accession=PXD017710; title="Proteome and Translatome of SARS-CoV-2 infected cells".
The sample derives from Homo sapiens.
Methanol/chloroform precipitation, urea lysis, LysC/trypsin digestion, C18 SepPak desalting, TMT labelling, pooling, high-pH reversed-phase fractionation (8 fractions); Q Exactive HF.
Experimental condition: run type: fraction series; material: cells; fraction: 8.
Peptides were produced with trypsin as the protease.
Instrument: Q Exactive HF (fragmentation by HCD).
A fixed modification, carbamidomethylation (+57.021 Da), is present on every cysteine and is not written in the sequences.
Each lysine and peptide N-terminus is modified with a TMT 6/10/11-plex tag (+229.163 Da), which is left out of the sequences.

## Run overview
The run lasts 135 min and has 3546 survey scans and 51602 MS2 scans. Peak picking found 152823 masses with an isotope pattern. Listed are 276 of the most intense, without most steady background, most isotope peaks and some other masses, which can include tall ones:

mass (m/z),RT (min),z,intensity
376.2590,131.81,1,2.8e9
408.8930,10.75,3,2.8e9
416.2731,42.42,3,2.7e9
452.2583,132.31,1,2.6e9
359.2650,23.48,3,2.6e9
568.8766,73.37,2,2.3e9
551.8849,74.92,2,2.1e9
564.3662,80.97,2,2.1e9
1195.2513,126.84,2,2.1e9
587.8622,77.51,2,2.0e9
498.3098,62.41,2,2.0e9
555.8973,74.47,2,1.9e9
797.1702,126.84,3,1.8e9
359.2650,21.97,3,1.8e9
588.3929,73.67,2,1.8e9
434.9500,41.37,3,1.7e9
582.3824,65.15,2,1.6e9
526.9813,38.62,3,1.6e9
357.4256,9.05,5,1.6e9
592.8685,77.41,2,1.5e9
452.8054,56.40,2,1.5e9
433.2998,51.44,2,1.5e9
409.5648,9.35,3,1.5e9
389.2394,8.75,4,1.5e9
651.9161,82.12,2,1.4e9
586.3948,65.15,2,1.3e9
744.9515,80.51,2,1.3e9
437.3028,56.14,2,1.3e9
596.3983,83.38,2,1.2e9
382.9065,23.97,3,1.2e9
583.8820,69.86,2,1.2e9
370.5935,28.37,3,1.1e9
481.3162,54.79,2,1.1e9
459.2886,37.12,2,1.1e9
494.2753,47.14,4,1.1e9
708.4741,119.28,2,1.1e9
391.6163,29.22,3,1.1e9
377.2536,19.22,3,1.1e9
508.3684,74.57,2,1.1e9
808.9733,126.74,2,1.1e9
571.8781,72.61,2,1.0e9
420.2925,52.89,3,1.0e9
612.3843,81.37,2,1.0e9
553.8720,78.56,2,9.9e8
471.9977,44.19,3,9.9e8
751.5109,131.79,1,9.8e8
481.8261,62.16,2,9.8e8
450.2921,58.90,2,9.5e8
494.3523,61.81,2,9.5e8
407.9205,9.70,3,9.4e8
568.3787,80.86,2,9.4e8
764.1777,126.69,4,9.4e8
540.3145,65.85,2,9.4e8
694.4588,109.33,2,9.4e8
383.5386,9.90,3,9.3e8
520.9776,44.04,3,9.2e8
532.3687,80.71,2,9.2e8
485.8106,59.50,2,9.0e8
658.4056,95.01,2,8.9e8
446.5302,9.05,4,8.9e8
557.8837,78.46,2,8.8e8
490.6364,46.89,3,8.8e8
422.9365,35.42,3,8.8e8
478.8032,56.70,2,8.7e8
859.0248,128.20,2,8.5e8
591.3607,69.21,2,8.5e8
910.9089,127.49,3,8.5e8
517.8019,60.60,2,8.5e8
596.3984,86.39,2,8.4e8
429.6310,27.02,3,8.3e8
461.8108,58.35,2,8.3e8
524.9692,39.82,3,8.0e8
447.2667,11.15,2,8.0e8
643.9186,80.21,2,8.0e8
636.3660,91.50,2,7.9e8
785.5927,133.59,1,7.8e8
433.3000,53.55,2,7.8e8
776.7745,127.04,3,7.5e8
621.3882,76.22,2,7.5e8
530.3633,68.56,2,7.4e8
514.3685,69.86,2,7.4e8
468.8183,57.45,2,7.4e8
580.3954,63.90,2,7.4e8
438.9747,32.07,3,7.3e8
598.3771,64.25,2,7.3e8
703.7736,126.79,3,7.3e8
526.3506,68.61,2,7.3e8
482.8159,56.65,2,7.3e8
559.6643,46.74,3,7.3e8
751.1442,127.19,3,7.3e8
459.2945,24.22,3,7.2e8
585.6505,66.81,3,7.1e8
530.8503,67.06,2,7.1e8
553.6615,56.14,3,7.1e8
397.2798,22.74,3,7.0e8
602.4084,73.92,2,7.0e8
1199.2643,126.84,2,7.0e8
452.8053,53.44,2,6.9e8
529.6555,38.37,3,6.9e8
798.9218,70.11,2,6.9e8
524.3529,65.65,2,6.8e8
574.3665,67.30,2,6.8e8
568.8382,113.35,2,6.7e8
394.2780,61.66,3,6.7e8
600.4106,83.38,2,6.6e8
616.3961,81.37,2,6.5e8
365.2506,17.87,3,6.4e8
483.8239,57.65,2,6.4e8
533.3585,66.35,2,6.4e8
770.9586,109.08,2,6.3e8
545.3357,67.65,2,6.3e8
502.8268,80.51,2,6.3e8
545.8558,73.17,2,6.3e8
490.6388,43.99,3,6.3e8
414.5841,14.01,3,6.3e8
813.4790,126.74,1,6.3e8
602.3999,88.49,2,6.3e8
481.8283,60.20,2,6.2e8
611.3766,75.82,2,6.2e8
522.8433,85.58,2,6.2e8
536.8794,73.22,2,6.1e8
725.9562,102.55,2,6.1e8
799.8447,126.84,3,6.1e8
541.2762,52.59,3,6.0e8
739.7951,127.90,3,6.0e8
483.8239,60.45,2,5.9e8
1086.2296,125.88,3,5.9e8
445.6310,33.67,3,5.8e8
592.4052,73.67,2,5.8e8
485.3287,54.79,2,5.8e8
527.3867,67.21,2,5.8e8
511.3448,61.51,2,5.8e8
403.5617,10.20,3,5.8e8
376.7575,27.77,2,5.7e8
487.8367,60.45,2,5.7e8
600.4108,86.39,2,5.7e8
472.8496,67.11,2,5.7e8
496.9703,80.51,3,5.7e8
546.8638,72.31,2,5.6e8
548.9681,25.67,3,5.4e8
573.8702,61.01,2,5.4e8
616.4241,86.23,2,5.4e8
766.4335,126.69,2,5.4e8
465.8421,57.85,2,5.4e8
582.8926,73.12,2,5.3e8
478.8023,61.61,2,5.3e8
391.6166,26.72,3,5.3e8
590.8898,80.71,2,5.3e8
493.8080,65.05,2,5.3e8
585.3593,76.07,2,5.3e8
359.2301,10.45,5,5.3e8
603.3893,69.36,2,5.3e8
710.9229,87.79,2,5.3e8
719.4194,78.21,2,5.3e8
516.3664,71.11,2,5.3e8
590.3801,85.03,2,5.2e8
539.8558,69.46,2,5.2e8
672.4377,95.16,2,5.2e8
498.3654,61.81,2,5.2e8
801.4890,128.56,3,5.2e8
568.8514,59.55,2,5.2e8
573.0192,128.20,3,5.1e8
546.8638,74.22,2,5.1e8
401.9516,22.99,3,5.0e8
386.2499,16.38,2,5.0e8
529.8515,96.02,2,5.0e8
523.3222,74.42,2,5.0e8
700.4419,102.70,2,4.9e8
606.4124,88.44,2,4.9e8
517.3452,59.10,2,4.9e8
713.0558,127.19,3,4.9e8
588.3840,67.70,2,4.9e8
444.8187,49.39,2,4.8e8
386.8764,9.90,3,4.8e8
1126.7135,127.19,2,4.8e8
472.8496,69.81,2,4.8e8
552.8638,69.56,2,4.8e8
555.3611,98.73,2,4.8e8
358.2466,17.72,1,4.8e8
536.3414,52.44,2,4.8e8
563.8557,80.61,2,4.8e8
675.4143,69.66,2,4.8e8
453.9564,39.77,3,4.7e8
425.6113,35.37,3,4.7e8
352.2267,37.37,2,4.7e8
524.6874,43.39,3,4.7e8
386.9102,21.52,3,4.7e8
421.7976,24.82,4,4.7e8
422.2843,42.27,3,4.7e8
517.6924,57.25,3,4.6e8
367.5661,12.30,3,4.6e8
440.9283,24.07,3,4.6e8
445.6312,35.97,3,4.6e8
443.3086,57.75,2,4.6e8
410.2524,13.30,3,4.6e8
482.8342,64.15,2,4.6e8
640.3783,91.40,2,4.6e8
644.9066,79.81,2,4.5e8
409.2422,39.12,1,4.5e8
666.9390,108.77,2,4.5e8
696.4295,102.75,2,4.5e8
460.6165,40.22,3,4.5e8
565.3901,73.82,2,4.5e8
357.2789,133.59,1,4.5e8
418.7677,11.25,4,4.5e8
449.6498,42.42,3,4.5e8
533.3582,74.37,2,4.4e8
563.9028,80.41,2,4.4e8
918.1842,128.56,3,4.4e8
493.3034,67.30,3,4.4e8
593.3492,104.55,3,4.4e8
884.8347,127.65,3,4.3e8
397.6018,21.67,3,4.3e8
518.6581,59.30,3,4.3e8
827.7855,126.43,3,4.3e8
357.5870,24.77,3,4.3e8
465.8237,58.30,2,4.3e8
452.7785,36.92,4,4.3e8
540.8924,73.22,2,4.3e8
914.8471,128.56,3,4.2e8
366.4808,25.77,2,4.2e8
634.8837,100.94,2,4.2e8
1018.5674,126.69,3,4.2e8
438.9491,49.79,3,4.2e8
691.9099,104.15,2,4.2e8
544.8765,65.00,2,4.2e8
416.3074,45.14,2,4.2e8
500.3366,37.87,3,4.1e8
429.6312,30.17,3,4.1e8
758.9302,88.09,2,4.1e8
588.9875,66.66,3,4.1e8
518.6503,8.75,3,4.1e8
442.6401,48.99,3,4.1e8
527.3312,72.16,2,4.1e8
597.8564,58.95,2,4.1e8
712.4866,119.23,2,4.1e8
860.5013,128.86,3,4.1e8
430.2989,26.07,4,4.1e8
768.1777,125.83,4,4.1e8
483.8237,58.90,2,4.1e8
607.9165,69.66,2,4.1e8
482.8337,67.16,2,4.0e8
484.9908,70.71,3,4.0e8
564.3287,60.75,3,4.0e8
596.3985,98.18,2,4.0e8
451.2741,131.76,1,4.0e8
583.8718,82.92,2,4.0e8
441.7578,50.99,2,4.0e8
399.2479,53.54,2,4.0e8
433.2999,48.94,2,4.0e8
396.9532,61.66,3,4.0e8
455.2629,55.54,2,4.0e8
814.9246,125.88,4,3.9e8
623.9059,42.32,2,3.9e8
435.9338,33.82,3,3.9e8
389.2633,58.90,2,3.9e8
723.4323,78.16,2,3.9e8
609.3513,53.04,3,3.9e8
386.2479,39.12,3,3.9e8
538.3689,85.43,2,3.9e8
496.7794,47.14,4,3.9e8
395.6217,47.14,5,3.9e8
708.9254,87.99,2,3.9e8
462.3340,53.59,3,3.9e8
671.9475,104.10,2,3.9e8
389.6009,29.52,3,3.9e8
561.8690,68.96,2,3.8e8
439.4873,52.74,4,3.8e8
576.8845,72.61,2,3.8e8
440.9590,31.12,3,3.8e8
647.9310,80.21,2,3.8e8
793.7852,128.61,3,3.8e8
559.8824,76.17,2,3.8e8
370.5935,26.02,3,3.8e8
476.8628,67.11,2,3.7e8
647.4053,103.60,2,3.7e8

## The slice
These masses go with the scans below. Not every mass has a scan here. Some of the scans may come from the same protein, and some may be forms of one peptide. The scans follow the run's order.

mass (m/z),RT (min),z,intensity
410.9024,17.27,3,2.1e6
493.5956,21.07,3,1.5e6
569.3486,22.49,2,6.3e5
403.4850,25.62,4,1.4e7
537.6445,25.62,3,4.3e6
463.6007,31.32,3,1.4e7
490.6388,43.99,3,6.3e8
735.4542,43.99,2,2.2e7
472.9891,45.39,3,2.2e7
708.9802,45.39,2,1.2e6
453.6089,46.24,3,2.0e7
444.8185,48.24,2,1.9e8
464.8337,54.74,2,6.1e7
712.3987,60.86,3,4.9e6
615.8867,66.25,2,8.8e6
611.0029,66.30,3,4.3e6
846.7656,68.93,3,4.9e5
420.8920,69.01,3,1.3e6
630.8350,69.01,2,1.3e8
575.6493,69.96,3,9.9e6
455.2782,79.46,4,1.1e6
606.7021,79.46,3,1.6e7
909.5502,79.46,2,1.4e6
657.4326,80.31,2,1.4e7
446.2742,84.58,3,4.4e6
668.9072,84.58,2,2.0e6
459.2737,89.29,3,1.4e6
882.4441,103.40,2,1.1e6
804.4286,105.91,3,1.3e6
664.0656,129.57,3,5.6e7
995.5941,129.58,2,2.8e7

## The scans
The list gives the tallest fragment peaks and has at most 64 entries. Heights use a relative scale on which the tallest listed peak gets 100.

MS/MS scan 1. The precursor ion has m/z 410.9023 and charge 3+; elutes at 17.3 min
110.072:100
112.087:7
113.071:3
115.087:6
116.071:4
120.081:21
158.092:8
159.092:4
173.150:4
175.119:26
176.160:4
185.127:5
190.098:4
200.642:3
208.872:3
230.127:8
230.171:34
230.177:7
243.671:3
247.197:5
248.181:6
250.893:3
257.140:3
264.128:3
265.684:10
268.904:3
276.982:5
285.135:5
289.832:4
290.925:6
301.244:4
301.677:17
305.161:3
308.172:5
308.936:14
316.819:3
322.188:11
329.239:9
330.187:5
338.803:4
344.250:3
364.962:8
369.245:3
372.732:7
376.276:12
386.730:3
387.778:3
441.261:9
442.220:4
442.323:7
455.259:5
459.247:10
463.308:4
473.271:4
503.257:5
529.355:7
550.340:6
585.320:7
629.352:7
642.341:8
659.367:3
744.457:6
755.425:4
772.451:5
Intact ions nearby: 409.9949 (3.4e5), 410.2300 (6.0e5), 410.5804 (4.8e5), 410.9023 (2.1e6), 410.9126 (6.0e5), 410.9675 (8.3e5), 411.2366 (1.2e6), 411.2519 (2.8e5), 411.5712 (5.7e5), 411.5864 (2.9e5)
First choice: RTDGLHFR
How sure: almost certain, 99%
From: Sucrase-isomaltase, intestinal (SI, P14410)
Identified fragments:
110.072,H immonium
112.087,R-NH3 immonium
120.081,F immonium
158.092,y(1)-NH3
175.119,y(1)
230.127,y(3)(2+)
230.171,intact tag
257.140,internal HF-CO
285.135,internal HF
301.677,b(3)(2+)
305.161,y(2)-NH3
308.172,internal GLH
322.188,y(2)
330.187,b(4)(2+)
386.730,b(5)(2+)
442.220,y(3)-NH3
455.259,b(6)(2+)
459.247,y(3)
585.320,b(3)-NH3
629.352,y(5)
642.341,b(4)-NH3
659.367,b(4)
744.457,a(5)
755.425,b(5)-NH3
772.451,b(5)

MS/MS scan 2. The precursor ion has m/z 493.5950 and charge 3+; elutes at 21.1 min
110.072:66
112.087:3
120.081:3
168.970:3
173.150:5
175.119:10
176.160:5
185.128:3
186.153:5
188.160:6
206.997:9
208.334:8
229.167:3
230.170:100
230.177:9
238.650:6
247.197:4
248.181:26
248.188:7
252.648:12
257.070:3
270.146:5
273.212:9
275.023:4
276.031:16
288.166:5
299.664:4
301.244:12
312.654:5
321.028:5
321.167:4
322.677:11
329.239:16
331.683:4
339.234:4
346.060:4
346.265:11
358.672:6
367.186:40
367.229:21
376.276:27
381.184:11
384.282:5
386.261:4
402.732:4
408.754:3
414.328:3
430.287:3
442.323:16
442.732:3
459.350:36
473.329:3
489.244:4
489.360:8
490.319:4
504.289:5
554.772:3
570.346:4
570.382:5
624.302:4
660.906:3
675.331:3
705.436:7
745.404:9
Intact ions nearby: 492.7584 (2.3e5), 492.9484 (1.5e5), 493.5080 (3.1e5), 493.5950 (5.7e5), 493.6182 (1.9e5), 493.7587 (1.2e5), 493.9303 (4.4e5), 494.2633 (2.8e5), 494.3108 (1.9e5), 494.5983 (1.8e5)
First choice: unknown

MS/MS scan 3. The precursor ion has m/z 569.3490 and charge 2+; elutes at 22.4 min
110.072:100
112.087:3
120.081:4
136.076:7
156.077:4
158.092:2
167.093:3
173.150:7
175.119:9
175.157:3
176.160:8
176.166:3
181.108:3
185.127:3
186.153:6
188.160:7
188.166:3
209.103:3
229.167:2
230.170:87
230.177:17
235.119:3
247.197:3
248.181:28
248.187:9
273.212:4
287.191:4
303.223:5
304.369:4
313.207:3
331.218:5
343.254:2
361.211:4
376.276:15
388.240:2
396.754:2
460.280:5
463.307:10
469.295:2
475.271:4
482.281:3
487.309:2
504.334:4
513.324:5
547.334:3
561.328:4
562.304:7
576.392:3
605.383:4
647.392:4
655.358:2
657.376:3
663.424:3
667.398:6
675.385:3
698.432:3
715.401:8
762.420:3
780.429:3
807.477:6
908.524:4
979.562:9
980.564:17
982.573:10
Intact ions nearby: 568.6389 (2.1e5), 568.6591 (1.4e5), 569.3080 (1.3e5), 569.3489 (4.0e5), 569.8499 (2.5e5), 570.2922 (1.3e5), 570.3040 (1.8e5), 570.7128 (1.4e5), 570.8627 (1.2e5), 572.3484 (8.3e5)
First choice: TGSSLSK
How sure: highly likely, 90%
From: Sucrase-isomaltase, intestinal (SI, P14410)
Identified fragments:
230.170,intact tag
303.223,a(1)
331.218,b(1)
376.276,y(1)
388.240,b(2)
463.307,y(2)
475.271,b(3)
562.304,b(4)
576.392,y(3)
647.392,a(5)
657.376,b(5)-H2O
663.424,y(4)
675.385,b(5)
762.420,b(6)
807.477,y(6)

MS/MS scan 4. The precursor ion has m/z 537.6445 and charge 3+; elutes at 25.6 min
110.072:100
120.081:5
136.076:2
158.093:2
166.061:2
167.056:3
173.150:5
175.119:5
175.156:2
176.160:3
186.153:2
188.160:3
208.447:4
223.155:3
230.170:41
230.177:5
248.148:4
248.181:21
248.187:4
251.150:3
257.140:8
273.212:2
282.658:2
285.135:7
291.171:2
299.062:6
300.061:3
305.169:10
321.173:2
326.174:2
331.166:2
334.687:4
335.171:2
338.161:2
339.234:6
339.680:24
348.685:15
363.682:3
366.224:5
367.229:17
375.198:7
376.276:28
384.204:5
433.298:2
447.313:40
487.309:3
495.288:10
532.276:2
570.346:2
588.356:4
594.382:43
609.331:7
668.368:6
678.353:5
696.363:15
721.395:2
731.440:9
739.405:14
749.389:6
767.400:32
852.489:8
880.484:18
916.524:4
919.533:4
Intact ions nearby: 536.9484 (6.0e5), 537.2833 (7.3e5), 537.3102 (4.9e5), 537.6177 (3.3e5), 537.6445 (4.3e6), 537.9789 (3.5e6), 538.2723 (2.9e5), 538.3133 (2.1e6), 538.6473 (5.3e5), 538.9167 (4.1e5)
First choice: HQNSALHFAK
How sure: almost certain, 99%
From: M-phase phosphoprotein 8 (MPHOSPH8, Q99549)
Identified fragments:
110.072,H immonium
120.081,F immonium
223.155,internal LH-CO
230.170,intact tag
248.148,b(2)(2+)
251.150,internal LH
257.140,internal HF-CO
285.135,internal HF
305.169,b(3)(2+)
339.234,a(1)
339.680,b(4)-H2O(2+)
348.685,b(4)(2+)
366.224,y(4)(2+)
367.229,b(1)
375.198,b(5)-H2O(2+)
376.276,y(1)
384.204,b(5)(2+)
447.313,y(2)
495.288,b(2)
594.382,y(3)
609.331,b(3)
668.368,a(4)
678.353,b(4)-H2O
696.363,b(4)
731.440,y(4)
739.405,a(5)
749.389,b(5)-H2O
767.400,b(5)
852.489,a(6)
880.484,b(6)

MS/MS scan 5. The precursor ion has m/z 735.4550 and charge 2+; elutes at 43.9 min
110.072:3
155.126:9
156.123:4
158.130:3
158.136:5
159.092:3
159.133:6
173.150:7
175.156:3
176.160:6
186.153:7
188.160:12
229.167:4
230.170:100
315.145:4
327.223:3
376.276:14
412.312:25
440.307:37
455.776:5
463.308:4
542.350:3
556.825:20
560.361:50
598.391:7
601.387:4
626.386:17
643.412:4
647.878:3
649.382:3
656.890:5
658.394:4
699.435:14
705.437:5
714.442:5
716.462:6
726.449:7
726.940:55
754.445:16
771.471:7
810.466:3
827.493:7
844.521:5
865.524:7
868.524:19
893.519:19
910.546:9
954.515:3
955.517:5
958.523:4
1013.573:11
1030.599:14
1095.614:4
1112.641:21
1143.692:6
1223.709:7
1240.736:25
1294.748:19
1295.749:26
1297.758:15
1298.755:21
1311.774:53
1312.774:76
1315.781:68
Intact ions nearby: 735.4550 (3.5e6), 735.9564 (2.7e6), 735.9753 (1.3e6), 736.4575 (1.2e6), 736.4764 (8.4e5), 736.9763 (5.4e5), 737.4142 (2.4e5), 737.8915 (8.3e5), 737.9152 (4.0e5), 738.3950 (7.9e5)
First choice: PIWQRPSK
How sure: almost certain, 99%
From: Endoplasmin (HSP90B1, P14625)
Identified fragments:
159.092,W immonium
230.170,intact tag
327.223,b(1)
376.276,y(1)
412.312,a(2)
440.307,b(2)
455.776,b(5)(2+)
463.308,y(2)
542.350,y(3)-H2O
560.361,y(3)
598.391,a(3)
626.386,b(3)
699.435,y(4)-NH3
716.462,y(4)
726.449,prec-H2O(2+)
726.940,prec-NH3(2+)
754.445,b(4)
827.493,y(5)-NH3
844.521,y(5)
893.519,b(5)-NH3
910.546,b(5)
1013.573,y(6)-NH3
1030.599,y(6)
1143.692,y(7)

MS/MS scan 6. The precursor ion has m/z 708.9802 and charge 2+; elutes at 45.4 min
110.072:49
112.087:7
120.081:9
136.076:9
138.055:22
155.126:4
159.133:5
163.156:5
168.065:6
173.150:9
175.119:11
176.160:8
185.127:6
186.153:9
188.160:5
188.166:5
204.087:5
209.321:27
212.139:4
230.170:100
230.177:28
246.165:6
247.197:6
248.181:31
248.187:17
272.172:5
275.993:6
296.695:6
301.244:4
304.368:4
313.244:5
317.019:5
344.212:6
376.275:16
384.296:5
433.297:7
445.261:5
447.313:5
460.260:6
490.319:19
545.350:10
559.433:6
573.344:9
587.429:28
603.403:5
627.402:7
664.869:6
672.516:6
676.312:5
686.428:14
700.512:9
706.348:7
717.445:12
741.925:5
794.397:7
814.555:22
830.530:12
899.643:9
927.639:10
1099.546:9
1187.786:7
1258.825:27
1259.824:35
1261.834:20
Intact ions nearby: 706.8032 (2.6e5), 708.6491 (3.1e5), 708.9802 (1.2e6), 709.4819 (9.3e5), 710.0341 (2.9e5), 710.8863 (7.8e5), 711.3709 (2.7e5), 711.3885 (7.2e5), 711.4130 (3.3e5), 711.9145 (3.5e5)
First choice: KLNIGGK
How sure: almost certain, 99%
From: Ras-related protein Rab-21 (RAB21, Q9UL25)
Identified fragments:
230.170,intact tag
376.275,y(1)
433.297,y(2)
490.319,y(3)
559.433,a(1)
587.429,b(1)
603.403,y(4)
672.516,a(2)
700.512,b(2)
717.445,y(5)
814.555,b(3)
830.530,y(6)
899.643,a(4)
927.639,b(4)

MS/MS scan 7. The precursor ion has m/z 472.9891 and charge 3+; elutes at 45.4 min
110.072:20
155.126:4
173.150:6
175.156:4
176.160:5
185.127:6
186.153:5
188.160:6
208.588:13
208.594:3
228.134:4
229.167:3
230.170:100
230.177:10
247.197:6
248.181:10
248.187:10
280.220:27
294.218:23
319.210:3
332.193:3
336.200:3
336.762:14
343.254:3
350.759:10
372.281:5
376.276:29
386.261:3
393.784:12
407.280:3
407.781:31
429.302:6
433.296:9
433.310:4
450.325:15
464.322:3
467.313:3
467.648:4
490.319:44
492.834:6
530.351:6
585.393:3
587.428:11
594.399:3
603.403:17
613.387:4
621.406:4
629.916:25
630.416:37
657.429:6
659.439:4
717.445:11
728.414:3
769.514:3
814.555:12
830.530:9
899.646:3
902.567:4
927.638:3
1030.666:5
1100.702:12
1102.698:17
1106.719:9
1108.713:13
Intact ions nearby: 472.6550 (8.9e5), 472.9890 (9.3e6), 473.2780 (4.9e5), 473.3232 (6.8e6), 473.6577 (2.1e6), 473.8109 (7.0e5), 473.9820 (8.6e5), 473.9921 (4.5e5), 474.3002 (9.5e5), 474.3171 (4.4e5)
Same neutral mass as scan 6, at another charge and at about the same time. Shared peaks include scan 6's b(3), b(4), y(1), y(2), y(3), y(4), y(5) and y(6).
First choice: KLNIGGK
How sure: almost certain, 99%
From: Ras-related protein Rab-21 (RAB21, Q9UL25)
Identified fragments:
228.134,internal IGG
230.170,intact tag
294.218,b(1)(2+)
350.759,b(2)(2+)
376.276,y(1)
407.781,b(3)(2+)
433.296,y(2)
464.322,b(4)(2+)
467.313,prec-NH3(3+)
467.648,prec-NH3(3+) 13C
490.319,y(3)
492.834,b(5)(2+)
585.393,y(4)-H2O
587.428,b(1)
603.403,y(4)
717.445,y(5)
814.555,b(3)
830.530,y(6)
899.646,a(4)
927.638,b(4)

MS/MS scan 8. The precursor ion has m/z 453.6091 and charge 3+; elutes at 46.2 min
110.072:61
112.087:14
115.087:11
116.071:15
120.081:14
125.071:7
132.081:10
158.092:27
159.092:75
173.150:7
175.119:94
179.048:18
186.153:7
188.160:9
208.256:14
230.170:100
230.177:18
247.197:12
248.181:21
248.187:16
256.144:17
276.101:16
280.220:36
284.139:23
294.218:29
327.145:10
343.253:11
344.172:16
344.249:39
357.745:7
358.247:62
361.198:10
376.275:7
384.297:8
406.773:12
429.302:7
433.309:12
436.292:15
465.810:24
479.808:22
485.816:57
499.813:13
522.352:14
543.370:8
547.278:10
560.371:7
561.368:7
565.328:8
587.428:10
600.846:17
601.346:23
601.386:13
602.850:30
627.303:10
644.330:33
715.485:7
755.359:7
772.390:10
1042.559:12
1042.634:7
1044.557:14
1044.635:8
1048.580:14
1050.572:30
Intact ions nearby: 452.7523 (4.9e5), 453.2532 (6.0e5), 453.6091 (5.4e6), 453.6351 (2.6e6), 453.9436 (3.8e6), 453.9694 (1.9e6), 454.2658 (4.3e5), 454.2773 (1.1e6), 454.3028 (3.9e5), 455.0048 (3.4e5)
First choice: no confident match

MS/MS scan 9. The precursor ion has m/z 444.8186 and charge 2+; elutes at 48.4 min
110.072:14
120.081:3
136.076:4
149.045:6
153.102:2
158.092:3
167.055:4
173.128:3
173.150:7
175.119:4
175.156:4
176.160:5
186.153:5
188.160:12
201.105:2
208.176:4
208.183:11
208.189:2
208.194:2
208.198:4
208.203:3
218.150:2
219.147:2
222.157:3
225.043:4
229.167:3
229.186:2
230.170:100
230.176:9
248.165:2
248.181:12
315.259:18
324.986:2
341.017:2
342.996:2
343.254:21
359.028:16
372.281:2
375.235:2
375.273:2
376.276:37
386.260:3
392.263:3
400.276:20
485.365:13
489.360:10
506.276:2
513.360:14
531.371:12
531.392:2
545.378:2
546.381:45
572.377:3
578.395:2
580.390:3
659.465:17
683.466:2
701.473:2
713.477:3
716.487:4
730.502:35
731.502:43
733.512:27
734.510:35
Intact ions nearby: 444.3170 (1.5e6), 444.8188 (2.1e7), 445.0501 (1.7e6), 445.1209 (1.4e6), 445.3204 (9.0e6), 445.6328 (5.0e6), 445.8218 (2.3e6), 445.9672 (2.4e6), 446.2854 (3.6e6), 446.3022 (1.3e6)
First choice: no reliable match

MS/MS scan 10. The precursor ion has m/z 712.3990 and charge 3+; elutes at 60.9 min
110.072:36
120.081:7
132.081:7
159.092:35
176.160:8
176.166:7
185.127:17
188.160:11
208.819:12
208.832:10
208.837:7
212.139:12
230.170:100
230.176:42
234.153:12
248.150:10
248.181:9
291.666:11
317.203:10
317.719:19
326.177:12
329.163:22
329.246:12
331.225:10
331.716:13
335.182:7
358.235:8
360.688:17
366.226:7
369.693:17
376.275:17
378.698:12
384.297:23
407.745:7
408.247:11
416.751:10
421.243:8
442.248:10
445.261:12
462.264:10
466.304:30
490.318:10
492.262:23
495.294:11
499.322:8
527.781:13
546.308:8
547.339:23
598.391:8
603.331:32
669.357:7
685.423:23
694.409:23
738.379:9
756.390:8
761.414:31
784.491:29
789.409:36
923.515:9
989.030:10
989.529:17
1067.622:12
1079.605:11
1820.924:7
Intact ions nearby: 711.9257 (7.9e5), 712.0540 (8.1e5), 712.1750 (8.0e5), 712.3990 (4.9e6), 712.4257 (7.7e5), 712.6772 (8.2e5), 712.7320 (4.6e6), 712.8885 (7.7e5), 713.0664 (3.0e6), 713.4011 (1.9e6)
First choice: QHSSSNMVIM[+15.9949]LIGNK with an M+2 precursor
How sure: about even, 50%
Other candidates: QHSSSNM[+15.9949]VIMLIGNK with an M+2 precursor - about even, 40%
Positional isomers that this scan does not fully resolve.
From: Ras-related protein Rab-2B (RAB2B, Q8WUD1)
Identified fragments (first sequence):
110.072,H immonium
230.170,intact tag
248.150,b(2)(2+)
291.666,b(3)(2+)
326.177,b(4)-H2O(2+)
335.182,b(4)(2+)
358.235,b(1)
369.693,b(5)-H2O(2+)
376.275,y(1)
378.698,b(5)(2+)
490.318,y(2)
495.294,b(2)
547.339,y(3)
669.357,b(4)
738.379,b(5)-H2O
756.390,b(5)

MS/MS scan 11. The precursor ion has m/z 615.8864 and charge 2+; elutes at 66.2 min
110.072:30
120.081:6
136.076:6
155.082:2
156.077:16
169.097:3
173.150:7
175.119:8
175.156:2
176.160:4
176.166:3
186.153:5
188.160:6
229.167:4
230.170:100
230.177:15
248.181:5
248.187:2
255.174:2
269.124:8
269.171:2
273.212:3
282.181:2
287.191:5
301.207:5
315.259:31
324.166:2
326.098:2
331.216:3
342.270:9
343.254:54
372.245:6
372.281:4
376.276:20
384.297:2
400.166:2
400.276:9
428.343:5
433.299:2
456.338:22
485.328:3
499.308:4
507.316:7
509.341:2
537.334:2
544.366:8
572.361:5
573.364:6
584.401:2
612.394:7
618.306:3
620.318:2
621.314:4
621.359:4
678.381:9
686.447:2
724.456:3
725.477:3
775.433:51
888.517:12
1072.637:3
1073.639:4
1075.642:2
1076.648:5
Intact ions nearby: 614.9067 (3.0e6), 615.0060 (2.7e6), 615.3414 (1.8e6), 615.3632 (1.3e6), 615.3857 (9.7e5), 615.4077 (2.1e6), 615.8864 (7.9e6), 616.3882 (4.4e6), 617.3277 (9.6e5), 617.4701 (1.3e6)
First choice: ILPGNMK
How sure: almost certain, 99%
From: Alanine--tRNA ligase, cytoplasmic (AARS1, P49588)
Identified fragments:
230.170,intact tag
269.124,internal PGN
315.259,a(1)
343.254,b(1)
376.276,y(1)
400.166,internal PGNM
428.343,a(2)
456.338,b(2)
507.316,y(2)
621.359,y(3)
678.381,y(4)
724.456,b(5)
775.433,y(5)
888.517,y(6)

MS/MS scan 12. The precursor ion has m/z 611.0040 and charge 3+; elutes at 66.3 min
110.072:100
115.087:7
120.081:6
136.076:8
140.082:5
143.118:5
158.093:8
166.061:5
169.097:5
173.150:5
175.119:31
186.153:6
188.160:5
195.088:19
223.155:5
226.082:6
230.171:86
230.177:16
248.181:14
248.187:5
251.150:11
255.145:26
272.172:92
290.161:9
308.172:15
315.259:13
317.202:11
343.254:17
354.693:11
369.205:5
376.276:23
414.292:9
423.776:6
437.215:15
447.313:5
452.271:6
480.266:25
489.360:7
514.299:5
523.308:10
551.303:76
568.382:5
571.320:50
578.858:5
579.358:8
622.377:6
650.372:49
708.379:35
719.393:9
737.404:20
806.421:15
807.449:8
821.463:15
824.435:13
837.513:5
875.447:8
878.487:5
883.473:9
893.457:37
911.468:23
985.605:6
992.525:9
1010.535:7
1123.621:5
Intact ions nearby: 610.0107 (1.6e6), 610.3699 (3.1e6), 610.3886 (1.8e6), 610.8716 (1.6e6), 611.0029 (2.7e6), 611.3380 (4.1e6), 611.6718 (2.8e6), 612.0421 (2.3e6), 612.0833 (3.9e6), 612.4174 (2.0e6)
First choice: SYAVSSSVLHGIEPR
How sure: almost certain, 99%
From: Serine/threonine-protein phosphatase 6 regulatory subunit 2 (PPP6R2, O75170)
Identified fragments:
110.072,H immonium
136.076,Y immonium
158.093,y(1)-NH3
175.119,y(1)
195.088,internal HG
223.155,internal LH-CO
230.171,intact tag
251.150,internal LH
255.145,y(2)-NH3
272.172,y(2)
308.172,internal LHG
317.202,b(1)
354.693,y(6)(2+)
437.215,internal HGIE
452.271,a(2)
480.266,b(2)
514.299,y(4)
523.308,a(3)
551.303,b(3)
571.320,y(5)
622.377,a(4)
650.372,b(4)
708.379,y(6)
719.393,b(5)-H2O
737.404,b(5)
806.421,b(6)-H2O
821.463,y(7)
824.435,b(6)
883.473,a(7)
893.457,b(7)-H2O
911.468,b(7)
992.525,b(8)-H2O
1010.535,b(8)
1123.621,b(9)

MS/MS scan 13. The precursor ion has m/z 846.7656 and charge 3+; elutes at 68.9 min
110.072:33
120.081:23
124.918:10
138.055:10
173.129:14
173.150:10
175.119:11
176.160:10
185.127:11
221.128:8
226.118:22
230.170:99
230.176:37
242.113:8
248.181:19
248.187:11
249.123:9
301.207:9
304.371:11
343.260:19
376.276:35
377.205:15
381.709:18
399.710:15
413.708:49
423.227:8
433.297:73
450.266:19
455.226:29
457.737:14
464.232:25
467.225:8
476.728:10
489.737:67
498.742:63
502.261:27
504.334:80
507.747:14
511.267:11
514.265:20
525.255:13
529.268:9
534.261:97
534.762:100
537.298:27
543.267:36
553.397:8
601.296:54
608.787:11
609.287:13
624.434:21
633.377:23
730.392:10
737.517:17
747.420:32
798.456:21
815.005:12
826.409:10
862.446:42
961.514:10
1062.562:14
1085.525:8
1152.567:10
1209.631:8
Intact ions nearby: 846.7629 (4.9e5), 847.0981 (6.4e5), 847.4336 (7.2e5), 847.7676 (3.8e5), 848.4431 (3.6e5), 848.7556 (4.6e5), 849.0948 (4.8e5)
First choice: M[+15.9949]HSPQTSAMLFTVDNEAGK
How sure: almost certain, 99%
From: Alanine--tRNA ligase, cytoplasmic (AARS1, P49588)
Identified fragments:
110.072,H immonium
120.081,F immonium
221.128,internal FT-CO
226.118,internal PQ
230.170,intact tag
249.123,internal FT
376.276,y(1)
377.205,b(1)
413.708,b(5)(2+)
433.297,y(2)
450.266,b(2)-CH4SO
455.226,b(6)-H2O(2+)
464.232,b(6)(2+)
498.742,b(7)-H2O(2+)
504.334,y(3)
507.747,b(7)(2+)
514.265,b(2)
534.261,b(8)-H2O(2+)
534.762,b(8)-H2O(2+) 13C
537.298,b(3)-CH4SO
543.267,b(8)(2+)
601.296,b(3)
608.787,b(9)(2+)
609.287,b(9)(2+) 13C
633.377,y(4)
730.392,y(5)-NH3
747.420,y(5)
826.409,b(5)
862.446,y(6)
961.514,y(7)
1062.562,y(8)
1085.525,b(8)
1152.567,b(9)-CH4SO
1209.631,y(9)

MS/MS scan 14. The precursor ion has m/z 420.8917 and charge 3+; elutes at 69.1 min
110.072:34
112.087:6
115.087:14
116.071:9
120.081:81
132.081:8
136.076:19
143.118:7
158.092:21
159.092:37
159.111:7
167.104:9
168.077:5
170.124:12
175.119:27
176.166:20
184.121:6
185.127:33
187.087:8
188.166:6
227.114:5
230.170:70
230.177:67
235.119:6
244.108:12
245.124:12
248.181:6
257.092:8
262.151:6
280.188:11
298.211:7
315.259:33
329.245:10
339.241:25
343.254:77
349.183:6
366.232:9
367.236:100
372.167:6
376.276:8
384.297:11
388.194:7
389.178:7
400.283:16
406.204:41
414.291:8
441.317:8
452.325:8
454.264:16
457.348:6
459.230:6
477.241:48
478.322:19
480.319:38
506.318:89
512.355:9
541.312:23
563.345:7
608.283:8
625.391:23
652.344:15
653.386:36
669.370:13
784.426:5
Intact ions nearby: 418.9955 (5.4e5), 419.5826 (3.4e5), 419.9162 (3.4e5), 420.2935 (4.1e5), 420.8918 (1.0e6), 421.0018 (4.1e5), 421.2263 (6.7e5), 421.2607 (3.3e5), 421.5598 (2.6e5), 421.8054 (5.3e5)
First choice: IYFMAGSSR
How sure: almost certain, 99%
From: Endoplasmin (HSP90B1, P14625)
Identified fragments:
112.087,R-NH3 immonium
120.081,F immonium
136.076,Y immonium
158.092,y(1)-NH3
175.119,y(1)
230.170,intact tag
245.124,y(2)-NH3
262.151,y(2)
315.259,a(1)
343.254,b(1)
349.183,y(3)
388.194,y(4)-H2O
389.178,y(4)-NH3
406.204,y(4)
459.230,y(5)-H2O
477.241,y(5)
478.322,a(2)
506.318,b(2)
608.283,y(6)
625.391,a(3)
653.386,b(3)
784.426,b(4)

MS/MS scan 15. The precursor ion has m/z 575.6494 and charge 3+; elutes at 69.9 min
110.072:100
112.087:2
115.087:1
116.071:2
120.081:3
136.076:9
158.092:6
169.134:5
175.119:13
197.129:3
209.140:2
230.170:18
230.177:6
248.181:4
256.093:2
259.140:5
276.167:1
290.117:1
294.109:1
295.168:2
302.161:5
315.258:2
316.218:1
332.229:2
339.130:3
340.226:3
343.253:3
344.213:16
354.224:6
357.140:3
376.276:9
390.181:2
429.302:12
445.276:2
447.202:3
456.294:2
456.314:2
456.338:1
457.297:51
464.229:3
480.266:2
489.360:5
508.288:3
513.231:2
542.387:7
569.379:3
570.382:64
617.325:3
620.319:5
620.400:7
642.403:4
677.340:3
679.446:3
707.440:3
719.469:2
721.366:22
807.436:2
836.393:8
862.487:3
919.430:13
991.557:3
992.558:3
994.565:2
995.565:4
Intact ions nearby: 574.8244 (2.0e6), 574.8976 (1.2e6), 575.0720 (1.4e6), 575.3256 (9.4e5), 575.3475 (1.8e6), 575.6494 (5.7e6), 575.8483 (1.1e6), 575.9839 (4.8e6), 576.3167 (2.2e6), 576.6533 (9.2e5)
First choice: NLLHVT[-18.0106]DTGVGMTR
How sure: highly likely, 90%
From: Endoplasmin (HSP90B1, P14625)
Identified fragments:
110.072,H immonium
112.087,R-NH3 immonium
158.092,y(1)-NH3
175.119,y(1)
230.170,intact tag
259.140,y(2)-NH3
276.167,y(2)
290.117,internal GMT
316.218,a(1)
344.213,b(1)
354.224,b(4)(2+)
357.140,internal T[-18.0106]DTG
390.181,y(3)-NH3
429.302,a(2)
445.276,b(6)(2+)
447.202,y(4)-NH3
457.297,b(2)
464.229,y(4)
542.387,a(3)
570.382,b(3)
620.319,y(6)
679.446,a(4)
707.440,b(4)
721.366,y(7)
836.393,y(8)
919.430,y(9)

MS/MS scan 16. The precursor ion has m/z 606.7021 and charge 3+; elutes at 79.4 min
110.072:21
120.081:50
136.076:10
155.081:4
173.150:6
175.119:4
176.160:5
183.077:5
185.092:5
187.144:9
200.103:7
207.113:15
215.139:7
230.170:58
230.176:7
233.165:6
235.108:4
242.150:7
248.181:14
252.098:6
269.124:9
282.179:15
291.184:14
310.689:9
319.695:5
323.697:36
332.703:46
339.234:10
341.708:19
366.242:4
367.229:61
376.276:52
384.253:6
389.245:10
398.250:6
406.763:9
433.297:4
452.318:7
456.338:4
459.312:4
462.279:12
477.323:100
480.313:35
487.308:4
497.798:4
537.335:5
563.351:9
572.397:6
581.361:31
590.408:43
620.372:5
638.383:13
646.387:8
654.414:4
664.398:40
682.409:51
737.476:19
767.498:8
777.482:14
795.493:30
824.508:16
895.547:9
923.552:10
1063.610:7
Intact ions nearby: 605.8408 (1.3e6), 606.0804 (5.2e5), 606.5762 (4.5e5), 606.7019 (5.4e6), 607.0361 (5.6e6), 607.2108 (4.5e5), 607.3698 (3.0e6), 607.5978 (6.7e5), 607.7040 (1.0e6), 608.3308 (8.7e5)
First choice: HITTLQASFLTK
How sure: almost certain, 99%
From: Ras-related protein Rab-21 (RAB21, Q9UL25)
Identified fragments:
110.072,H immonium
120.081,F immonium
187.144,internal IT-CO
200.103,internal QA
207.113,internal SF-CO
215.139,internal IT
230.170,intact tag
235.108,internal SF
242.150,internal LQ
282.179,b(3)-H2O(2+)
291.184,b(3)(2+)
332.703,b(4)-H2O(2+)
339.234,a(1)
341.708,b(4)(2+)
367.229,b(1)
376.276,y(1)
389.245,b(5)-H2O(2+)
398.250,b(5)(2+)
452.318,a(2)
459.312,y(2)-H2O
462.279,b(6)(2+)
477.323,y(2)
480.313,b(2)
497.798,b(7)(2+)
563.351,b(3)-H2O
572.397,y(3)-H2O
581.361,b(3)
590.408,y(3)
654.414,a(4)
664.398,b(4)-H2O
682.409,b(4)
737.476,y(4)
767.498,a(5)
777.482,b(5)-H2O
795.493,b(5)
824.508,y(5)
895.547,y(6)
923.552,b(6)
1063.610,b(8)-H2O

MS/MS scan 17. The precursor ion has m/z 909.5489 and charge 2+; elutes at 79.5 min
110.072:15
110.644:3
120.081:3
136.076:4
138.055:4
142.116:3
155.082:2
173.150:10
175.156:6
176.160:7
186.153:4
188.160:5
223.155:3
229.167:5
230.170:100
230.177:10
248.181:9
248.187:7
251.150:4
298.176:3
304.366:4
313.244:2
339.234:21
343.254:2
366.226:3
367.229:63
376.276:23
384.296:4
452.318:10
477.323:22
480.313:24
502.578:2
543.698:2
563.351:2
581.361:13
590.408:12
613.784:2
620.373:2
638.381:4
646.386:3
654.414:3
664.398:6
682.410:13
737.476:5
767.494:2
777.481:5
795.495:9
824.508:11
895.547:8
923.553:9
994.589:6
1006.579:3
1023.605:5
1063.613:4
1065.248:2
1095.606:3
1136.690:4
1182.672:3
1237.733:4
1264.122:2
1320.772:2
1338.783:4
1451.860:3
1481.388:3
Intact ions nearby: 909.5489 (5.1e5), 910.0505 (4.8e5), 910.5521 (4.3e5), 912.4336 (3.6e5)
Same neutral mass as scan 16, in a different charge state and at about the same time. Shared peaks include that scan's b(5), b(6), y(1), y(2), y(3), y(4), y(5) and y(6).
First choice: HITTLQASFLTK
How sure: almost certain, 99%
From: Ras-related protein Rab-21 (RAB21, Q9UL25)
Identified fragments:
110.072,H immonium
120.081,F immonium
230.170,intact tag
339.234,a(1)
367.229,b(1)
376.276,y(1)
452.318,a(2)
477.323,y(2)
480.313,b(2)
563.351,b(3)-H2O
581.361,b(3)
590.408,y(3)
654.414,a(4)
664.398,b(4)-H2O
682.410,b(4)
737.476,y(4)
767.494,a(5)
777.481,b(5)-H2O
795.495,b(5)
824.508,y(5)
895.547,y(6)
923.553,b(6)
994.589,b(7)
1006.579,y(7)-NH3
1023.605,y(7)
1063.613,b(8)-H2O
1136.690,y(8)
1237.733,y(9)
1320.772,y(10)-H2O
1338.783,y(10)
1451.860,y(11)

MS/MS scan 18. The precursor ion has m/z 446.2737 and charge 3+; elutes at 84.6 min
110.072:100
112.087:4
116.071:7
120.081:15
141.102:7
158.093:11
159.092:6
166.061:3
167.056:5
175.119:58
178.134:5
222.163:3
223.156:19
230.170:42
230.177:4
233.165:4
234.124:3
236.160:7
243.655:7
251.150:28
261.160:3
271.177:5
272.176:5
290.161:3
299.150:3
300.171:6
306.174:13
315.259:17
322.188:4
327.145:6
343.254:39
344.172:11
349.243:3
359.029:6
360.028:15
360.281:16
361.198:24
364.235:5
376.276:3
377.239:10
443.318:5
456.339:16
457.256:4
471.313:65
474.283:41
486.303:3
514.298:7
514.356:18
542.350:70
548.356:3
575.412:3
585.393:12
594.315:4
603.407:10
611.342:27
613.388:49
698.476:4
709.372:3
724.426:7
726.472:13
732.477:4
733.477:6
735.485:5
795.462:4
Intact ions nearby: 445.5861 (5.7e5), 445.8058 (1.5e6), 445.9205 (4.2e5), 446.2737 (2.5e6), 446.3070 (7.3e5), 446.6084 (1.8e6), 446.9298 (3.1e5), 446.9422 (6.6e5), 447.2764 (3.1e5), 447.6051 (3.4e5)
First choice: IQAALHLWR
How sure: almost certain, 99%
From: Tetratricopeptide repeat protein 39B (TTC39B, Q5VTQ0)
Identified fragments:
110.072,H immonium
112.087,R-NH3 immonium
158.093,y(1)-NH3
159.092,W immonium
175.119,y(1)
223.156,internal LH-CO
230.170,intact tag
251.150,internal LH
272.176,internal LW-CO
300.171,internal LW
306.174,y(4)(2+)
315.259,a(1)
322.188,internal ALH
343.254,b(1)
344.172,y(2)-NH3
361.198,y(2)
364.235,internal LHL
443.318,a(2)
457.256,y(3)-NH3
471.313,b(2)
474.283,y(3)
514.356,a(3)
542.350,b(3)
585.393,a(4)
594.315,y(4)-NH3
611.342,y(4)
613.388,b(4)
698.476,a(5)
724.426,y(5)
726.472,b(5)
795.462,y(6)

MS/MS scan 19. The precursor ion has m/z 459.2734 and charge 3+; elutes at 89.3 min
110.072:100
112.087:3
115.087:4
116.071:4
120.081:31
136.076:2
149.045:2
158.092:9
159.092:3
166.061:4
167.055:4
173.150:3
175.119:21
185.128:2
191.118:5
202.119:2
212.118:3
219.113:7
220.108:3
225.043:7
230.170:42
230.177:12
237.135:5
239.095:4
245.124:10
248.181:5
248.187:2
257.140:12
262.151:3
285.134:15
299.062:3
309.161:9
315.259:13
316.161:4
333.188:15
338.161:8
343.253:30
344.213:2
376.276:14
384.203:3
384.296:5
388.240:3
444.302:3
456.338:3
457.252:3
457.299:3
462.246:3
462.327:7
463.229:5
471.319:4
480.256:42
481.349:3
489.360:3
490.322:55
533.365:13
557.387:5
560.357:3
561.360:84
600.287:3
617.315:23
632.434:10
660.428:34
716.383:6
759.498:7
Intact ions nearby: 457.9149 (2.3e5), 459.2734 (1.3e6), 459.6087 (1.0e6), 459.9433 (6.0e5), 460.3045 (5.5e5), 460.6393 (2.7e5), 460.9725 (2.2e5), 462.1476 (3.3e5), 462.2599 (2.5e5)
First choice: LFAVVHFASR
How sure: almost certain, 99%
From: Large ribosomal subunit protein bL21m (MRPL21, Q7Z2W9)
Identified fragments:
110.072,H immonium
112.087,R-NH3 immonium
120.081,F immonium
158.092,y(1)-NH3
175.119,y(1)
191.118,internal FA-CO
219.113,internal FA
230.170,intact tag
237.135,internal VH
245.124,y(2)-NH3
257.140,internal HF-CO
262.151,y(2)
285.134,internal HF
309.161,y(5)(2+)
315.259,a(1)
316.161,y(3)-NH3
333.188,y(3)
343.253,b(1)
384.203,internal VHF
462.246,y(4)-H2O
462.327,a(2)
463.229,y(4)-NH3
480.256,y(4)
490.322,b(2)
533.365,a(3)
561.360,b(3)
600.287,y(5)-NH3
617.315,y(5)
632.434,a(4)
660.428,b(4)
716.383,y(6)
759.498,b(5)

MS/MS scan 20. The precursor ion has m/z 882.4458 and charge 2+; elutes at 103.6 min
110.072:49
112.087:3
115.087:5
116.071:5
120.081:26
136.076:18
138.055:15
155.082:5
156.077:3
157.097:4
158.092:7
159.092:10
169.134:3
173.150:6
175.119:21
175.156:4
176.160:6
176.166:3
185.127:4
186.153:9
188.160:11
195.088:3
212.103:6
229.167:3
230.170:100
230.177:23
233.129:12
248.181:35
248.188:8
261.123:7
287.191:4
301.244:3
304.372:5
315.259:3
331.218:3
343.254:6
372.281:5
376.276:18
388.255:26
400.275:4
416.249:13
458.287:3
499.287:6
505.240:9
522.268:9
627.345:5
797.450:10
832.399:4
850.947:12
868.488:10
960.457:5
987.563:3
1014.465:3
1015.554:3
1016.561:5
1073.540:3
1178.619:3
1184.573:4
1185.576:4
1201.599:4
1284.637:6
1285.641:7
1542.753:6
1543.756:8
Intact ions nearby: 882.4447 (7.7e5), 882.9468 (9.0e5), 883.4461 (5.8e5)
First choice: WM[+15.9949]QLGAFYPYSR
How sure: almost certain, 99%
From: Sucrase-isomaltase, intestinal (SI, P14410)
Identified fragments:
112.087,R-NH3 immonium
120.081,F immonium
136.076,Y immonium
158.092,y(1)-NH3
159.092,W immonium
175.119,y(1)
230.170,intact tag
388.255,a(1)
416.249,b(1)
499.287,b(2)-CH4SO
505.240,y(4)-NH3
522.268,y(4)
627.345,b(3)-CH4SO
797.450,b(5)-CH4SO
832.399,y(6)
868.488,b(6)-CH4SO
960.457,y(8)
1015.554,b(7)-CH4SO
1073.540,y(9)
1178.619,b(8)-CH4SO
1184.573,y(10)-NH3
1185.576,y(10)-NH3 13C
1201.599,y(10)
1284.637,y(11)-CH4SO
1285.641,y(11)-CH4SO 13C

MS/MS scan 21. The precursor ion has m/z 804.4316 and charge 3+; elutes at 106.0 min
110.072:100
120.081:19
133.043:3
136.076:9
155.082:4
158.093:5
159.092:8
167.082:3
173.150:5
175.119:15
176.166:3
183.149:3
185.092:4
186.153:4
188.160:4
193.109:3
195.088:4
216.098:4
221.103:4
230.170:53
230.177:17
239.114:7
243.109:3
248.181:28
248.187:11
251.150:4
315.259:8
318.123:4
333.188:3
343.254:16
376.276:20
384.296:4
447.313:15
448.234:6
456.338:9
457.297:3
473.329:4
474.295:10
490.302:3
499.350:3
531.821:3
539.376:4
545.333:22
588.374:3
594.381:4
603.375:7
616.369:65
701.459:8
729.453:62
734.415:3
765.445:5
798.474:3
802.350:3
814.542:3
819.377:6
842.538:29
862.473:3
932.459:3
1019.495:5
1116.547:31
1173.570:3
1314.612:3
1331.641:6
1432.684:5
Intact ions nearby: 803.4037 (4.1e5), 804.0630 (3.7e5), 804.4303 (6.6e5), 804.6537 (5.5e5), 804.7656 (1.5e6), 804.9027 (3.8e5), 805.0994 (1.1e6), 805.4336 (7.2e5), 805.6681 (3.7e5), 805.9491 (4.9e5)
First choice: LMAALLHTNTPSINQELCR
How sure: almost certain, 99%
From: Serine/threonine-protein phosphatase 6 regulatory subunit 2 (PPP6R2, O75170)
Identified fragments:
110.072,H immonium
133.043,C(cam) immonium
158.093,y(1)-NH3
167.082,internal PS-H2O
175.119,y(1)
185.092,internal PS
216.098,internal TN
221.103,internal HT-H2O
230.170,intact tag
239.114,internal HT
243.109,internal NQ
251.150,internal LH
315.259,a(1)
318.123,y(2)-NH3
343.254,b(1)
448.234,y(3)
474.295,b(2)
490.302,b(7)(2+)
531.821,b(8)-H2O(2+)
545.333,b(3)
588.374,a(4)
616.369,b(4)
701.459,a(5)
729.453,b(5)
802.350,y(6)-NH3
814.542,a(6)
819.377,y(6)
842.538,b(6)
932.459,y(7)
1019.495,y(8)
1116.547,y(9)
1314.612,y(11)-NH3
1331.641,y(11)
1432.684,y(12)

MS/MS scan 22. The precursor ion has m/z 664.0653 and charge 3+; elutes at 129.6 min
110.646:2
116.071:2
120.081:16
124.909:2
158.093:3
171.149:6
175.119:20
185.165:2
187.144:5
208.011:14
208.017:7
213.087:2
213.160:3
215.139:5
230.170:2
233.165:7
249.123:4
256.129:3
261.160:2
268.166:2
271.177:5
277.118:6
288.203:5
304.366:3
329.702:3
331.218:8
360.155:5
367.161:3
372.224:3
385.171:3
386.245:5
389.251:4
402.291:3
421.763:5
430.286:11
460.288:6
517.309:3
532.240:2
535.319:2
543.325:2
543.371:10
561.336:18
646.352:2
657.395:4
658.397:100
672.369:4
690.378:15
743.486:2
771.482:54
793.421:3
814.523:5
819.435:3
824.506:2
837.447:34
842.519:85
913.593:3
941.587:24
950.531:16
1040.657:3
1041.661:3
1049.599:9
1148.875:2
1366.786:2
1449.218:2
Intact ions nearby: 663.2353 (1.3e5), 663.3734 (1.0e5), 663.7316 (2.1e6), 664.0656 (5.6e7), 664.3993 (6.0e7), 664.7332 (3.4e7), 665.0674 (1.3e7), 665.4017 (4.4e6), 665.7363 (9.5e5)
First choice: TVLDLAVVLFETATLR
How sure: almost certain, 99%
From: Endoplasmin (HSP90B1, P14625)
Identified fragments:
120.081,F immonium
158.093,y(1)-NH3
175.119,y(1)
185.165,internal VL-CO
187.144,internal TL-CO
213.160,internal VL
215.139,internal TL
230.170,intact tag
233.165,internal LF-CO
249.123,internal FE-CO
261.160,internal LF
271.177,y(2)-NH3
277.118,internal FE
288.203,y(2)
331.218,b(1)
372.224,y(3)-NH3
389.251,y(3)
402.291,a(2)
430.286,b(2)
460.288,y(4)
543.325,y(5)-H2O
543.371,b(3)
561.336,y(5)
658.397,b(4)
672.369,y(6)-H2O
690.378,y(6)
743.486,a(5)
771.482,b(5)
814.523,a(6)
819.435,y(7)-H2O
824.506,b(6)-H2O
837.447,y(7)
842.519,b(6)
913.593,a(7)
941.587,b(7)
950.531,y(8)
1040.657,b(8)
1041.661,b(8) 13C
1049.599,y(9)

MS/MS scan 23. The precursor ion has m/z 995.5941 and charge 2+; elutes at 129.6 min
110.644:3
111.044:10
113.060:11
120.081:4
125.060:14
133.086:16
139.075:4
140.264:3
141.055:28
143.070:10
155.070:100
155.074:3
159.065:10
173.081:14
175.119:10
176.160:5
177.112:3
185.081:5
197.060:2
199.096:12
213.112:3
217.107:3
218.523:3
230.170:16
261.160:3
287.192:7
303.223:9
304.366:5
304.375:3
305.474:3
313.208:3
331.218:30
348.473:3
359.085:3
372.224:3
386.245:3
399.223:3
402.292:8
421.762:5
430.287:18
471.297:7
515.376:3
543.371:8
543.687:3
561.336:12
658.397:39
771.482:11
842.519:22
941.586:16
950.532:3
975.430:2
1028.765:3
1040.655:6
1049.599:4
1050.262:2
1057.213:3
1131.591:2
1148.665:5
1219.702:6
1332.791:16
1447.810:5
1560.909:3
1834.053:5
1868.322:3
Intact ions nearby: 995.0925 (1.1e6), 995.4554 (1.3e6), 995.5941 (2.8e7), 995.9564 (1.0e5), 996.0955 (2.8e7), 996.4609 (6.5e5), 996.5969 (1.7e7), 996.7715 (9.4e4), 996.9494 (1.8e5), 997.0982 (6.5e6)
The same neutral mass as scan 22, in a different charge state and at about the same time. The peaks in common include scan 22's b(5), b(6), b(7), b(8), y(1), y(5), y(8) and y(9).
First choice: TVLDLAVVLFETATLR
How sure: almost certain, 99%
From: Endoplasmin (HSP90B1, P14625)
Identified fragments:
120.081,F immonium
175.119,y(1)
230.170,intact tag
261.160,internal LF
303.223,a(1)
331.218,b(1)
372.224,y(3)-NH3
399.223,internal DLAV
402.292,a(2)
430.287,b(2)
515.376,a(3)
543.371,b(3)
561.336,y(5)
658.397,b(4)
771.482,b(5)
842.519,b(6)
941.586,b(7)
950.532,y(8)
1040.655,b(8)
1049.599,y(9)
1148.665,y(10)
1219.702,y(11)
1332.791,y(12)
1447.810,y(13)
1560.909,y(14)

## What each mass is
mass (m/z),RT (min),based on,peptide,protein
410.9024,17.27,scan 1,RTDGLHFR,SI
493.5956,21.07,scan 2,unknown,-
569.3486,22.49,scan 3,TGSSLSK,SI
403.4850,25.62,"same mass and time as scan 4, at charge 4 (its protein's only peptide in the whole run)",HQNSALHFAK,MPHOSPH8 (rests on one peptide)
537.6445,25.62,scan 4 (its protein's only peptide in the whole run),HQNSALHFAK,MPHOSPH8 (rests on one peptide)
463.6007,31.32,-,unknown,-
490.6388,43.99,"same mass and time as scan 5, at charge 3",PIWQRPSK,HSP90B1
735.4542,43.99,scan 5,PIWQRPSK,HSP90B1
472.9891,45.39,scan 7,KLNIGGK,RAB21
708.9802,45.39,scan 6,KLNIGGK,RAB21
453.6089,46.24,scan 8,unknown,-
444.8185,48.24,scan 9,unknown,-
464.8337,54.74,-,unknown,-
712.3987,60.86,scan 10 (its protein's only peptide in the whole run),QHSSSNMVIM[+15.9949]LIGNK with an M+2 precursor (site uncertain),RAB2B (rests on one peptide)
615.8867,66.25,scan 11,ILPGNMK,AARS1
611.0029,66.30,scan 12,SYAVSSSVLHGIEPR,PPP6R2
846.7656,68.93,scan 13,M[+15.9949]HSPQTSAMLFTVDNEAGK,AARS1
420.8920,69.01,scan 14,IYFMAGSSR,HSP90B1
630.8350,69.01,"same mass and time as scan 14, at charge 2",IYFMAGSSR,HSP90B1
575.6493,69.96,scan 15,NLLHVT[-18.0106]DTGVGMTR,HSP90B1
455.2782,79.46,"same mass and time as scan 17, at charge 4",HITTLQASFLTK,RAB21
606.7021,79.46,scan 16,HITTLQASFLTK,RAB21
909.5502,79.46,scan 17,HITTLQASFLTK,RAB21
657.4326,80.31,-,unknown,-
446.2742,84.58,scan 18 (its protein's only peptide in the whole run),IQAALHLWR,TTC39B (rests on one peptide)
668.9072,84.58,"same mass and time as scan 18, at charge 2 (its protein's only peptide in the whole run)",IQAALHLWR,TTC39B (rests on one peptide)
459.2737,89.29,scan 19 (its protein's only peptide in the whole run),LFAVVHFASR,MRPL21 (rests on one peptide)
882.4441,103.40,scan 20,WM[+15.9949]QLGAFYPYSR,SI
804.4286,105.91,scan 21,LMAALLHTNTPSINQELCR,PPP6R2
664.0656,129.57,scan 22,TVLDLAVVLFETATLR,HSP90B1
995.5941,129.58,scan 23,TVLDLAVVLFETATLR,HSP90B1

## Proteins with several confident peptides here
- Scans 1, 3 and 20: 3 peptides of Sucrase-isomaltase, intestinal (SI, P14410). These scans cover residues 964-970, 1427-1434 and 1545-1556 of its 1827 residues.
- Scans 5, 14, 15, 22 and 23: 4 peptides of Endoplasmin (HSP90B1, P14625). These scans cover residues 143-156, 341-348, 538-546 and 709-724 of its 803 residues.
- Scans 6, 7, 16 and 17: 2 peptides of Ras-related protein Rab-21 (RAB21, Q9UL25). These scans cover residues 48-66 of its 225 residues.
- Scans 11 and 13: 2 peptides of Alanine--tRNA ligase, cytoplasmic (AARS1, P49588). These scans cover residues 166-172 and 880-898 of its 968 residues.
- Scans 12 and 21: 2 peptides of Serine/threonine-protein phosphatase 6 regulatory subunit 2 (PPP6R2, O75170). These scans cover residues 297-311 and 349-367 of its 966 residues.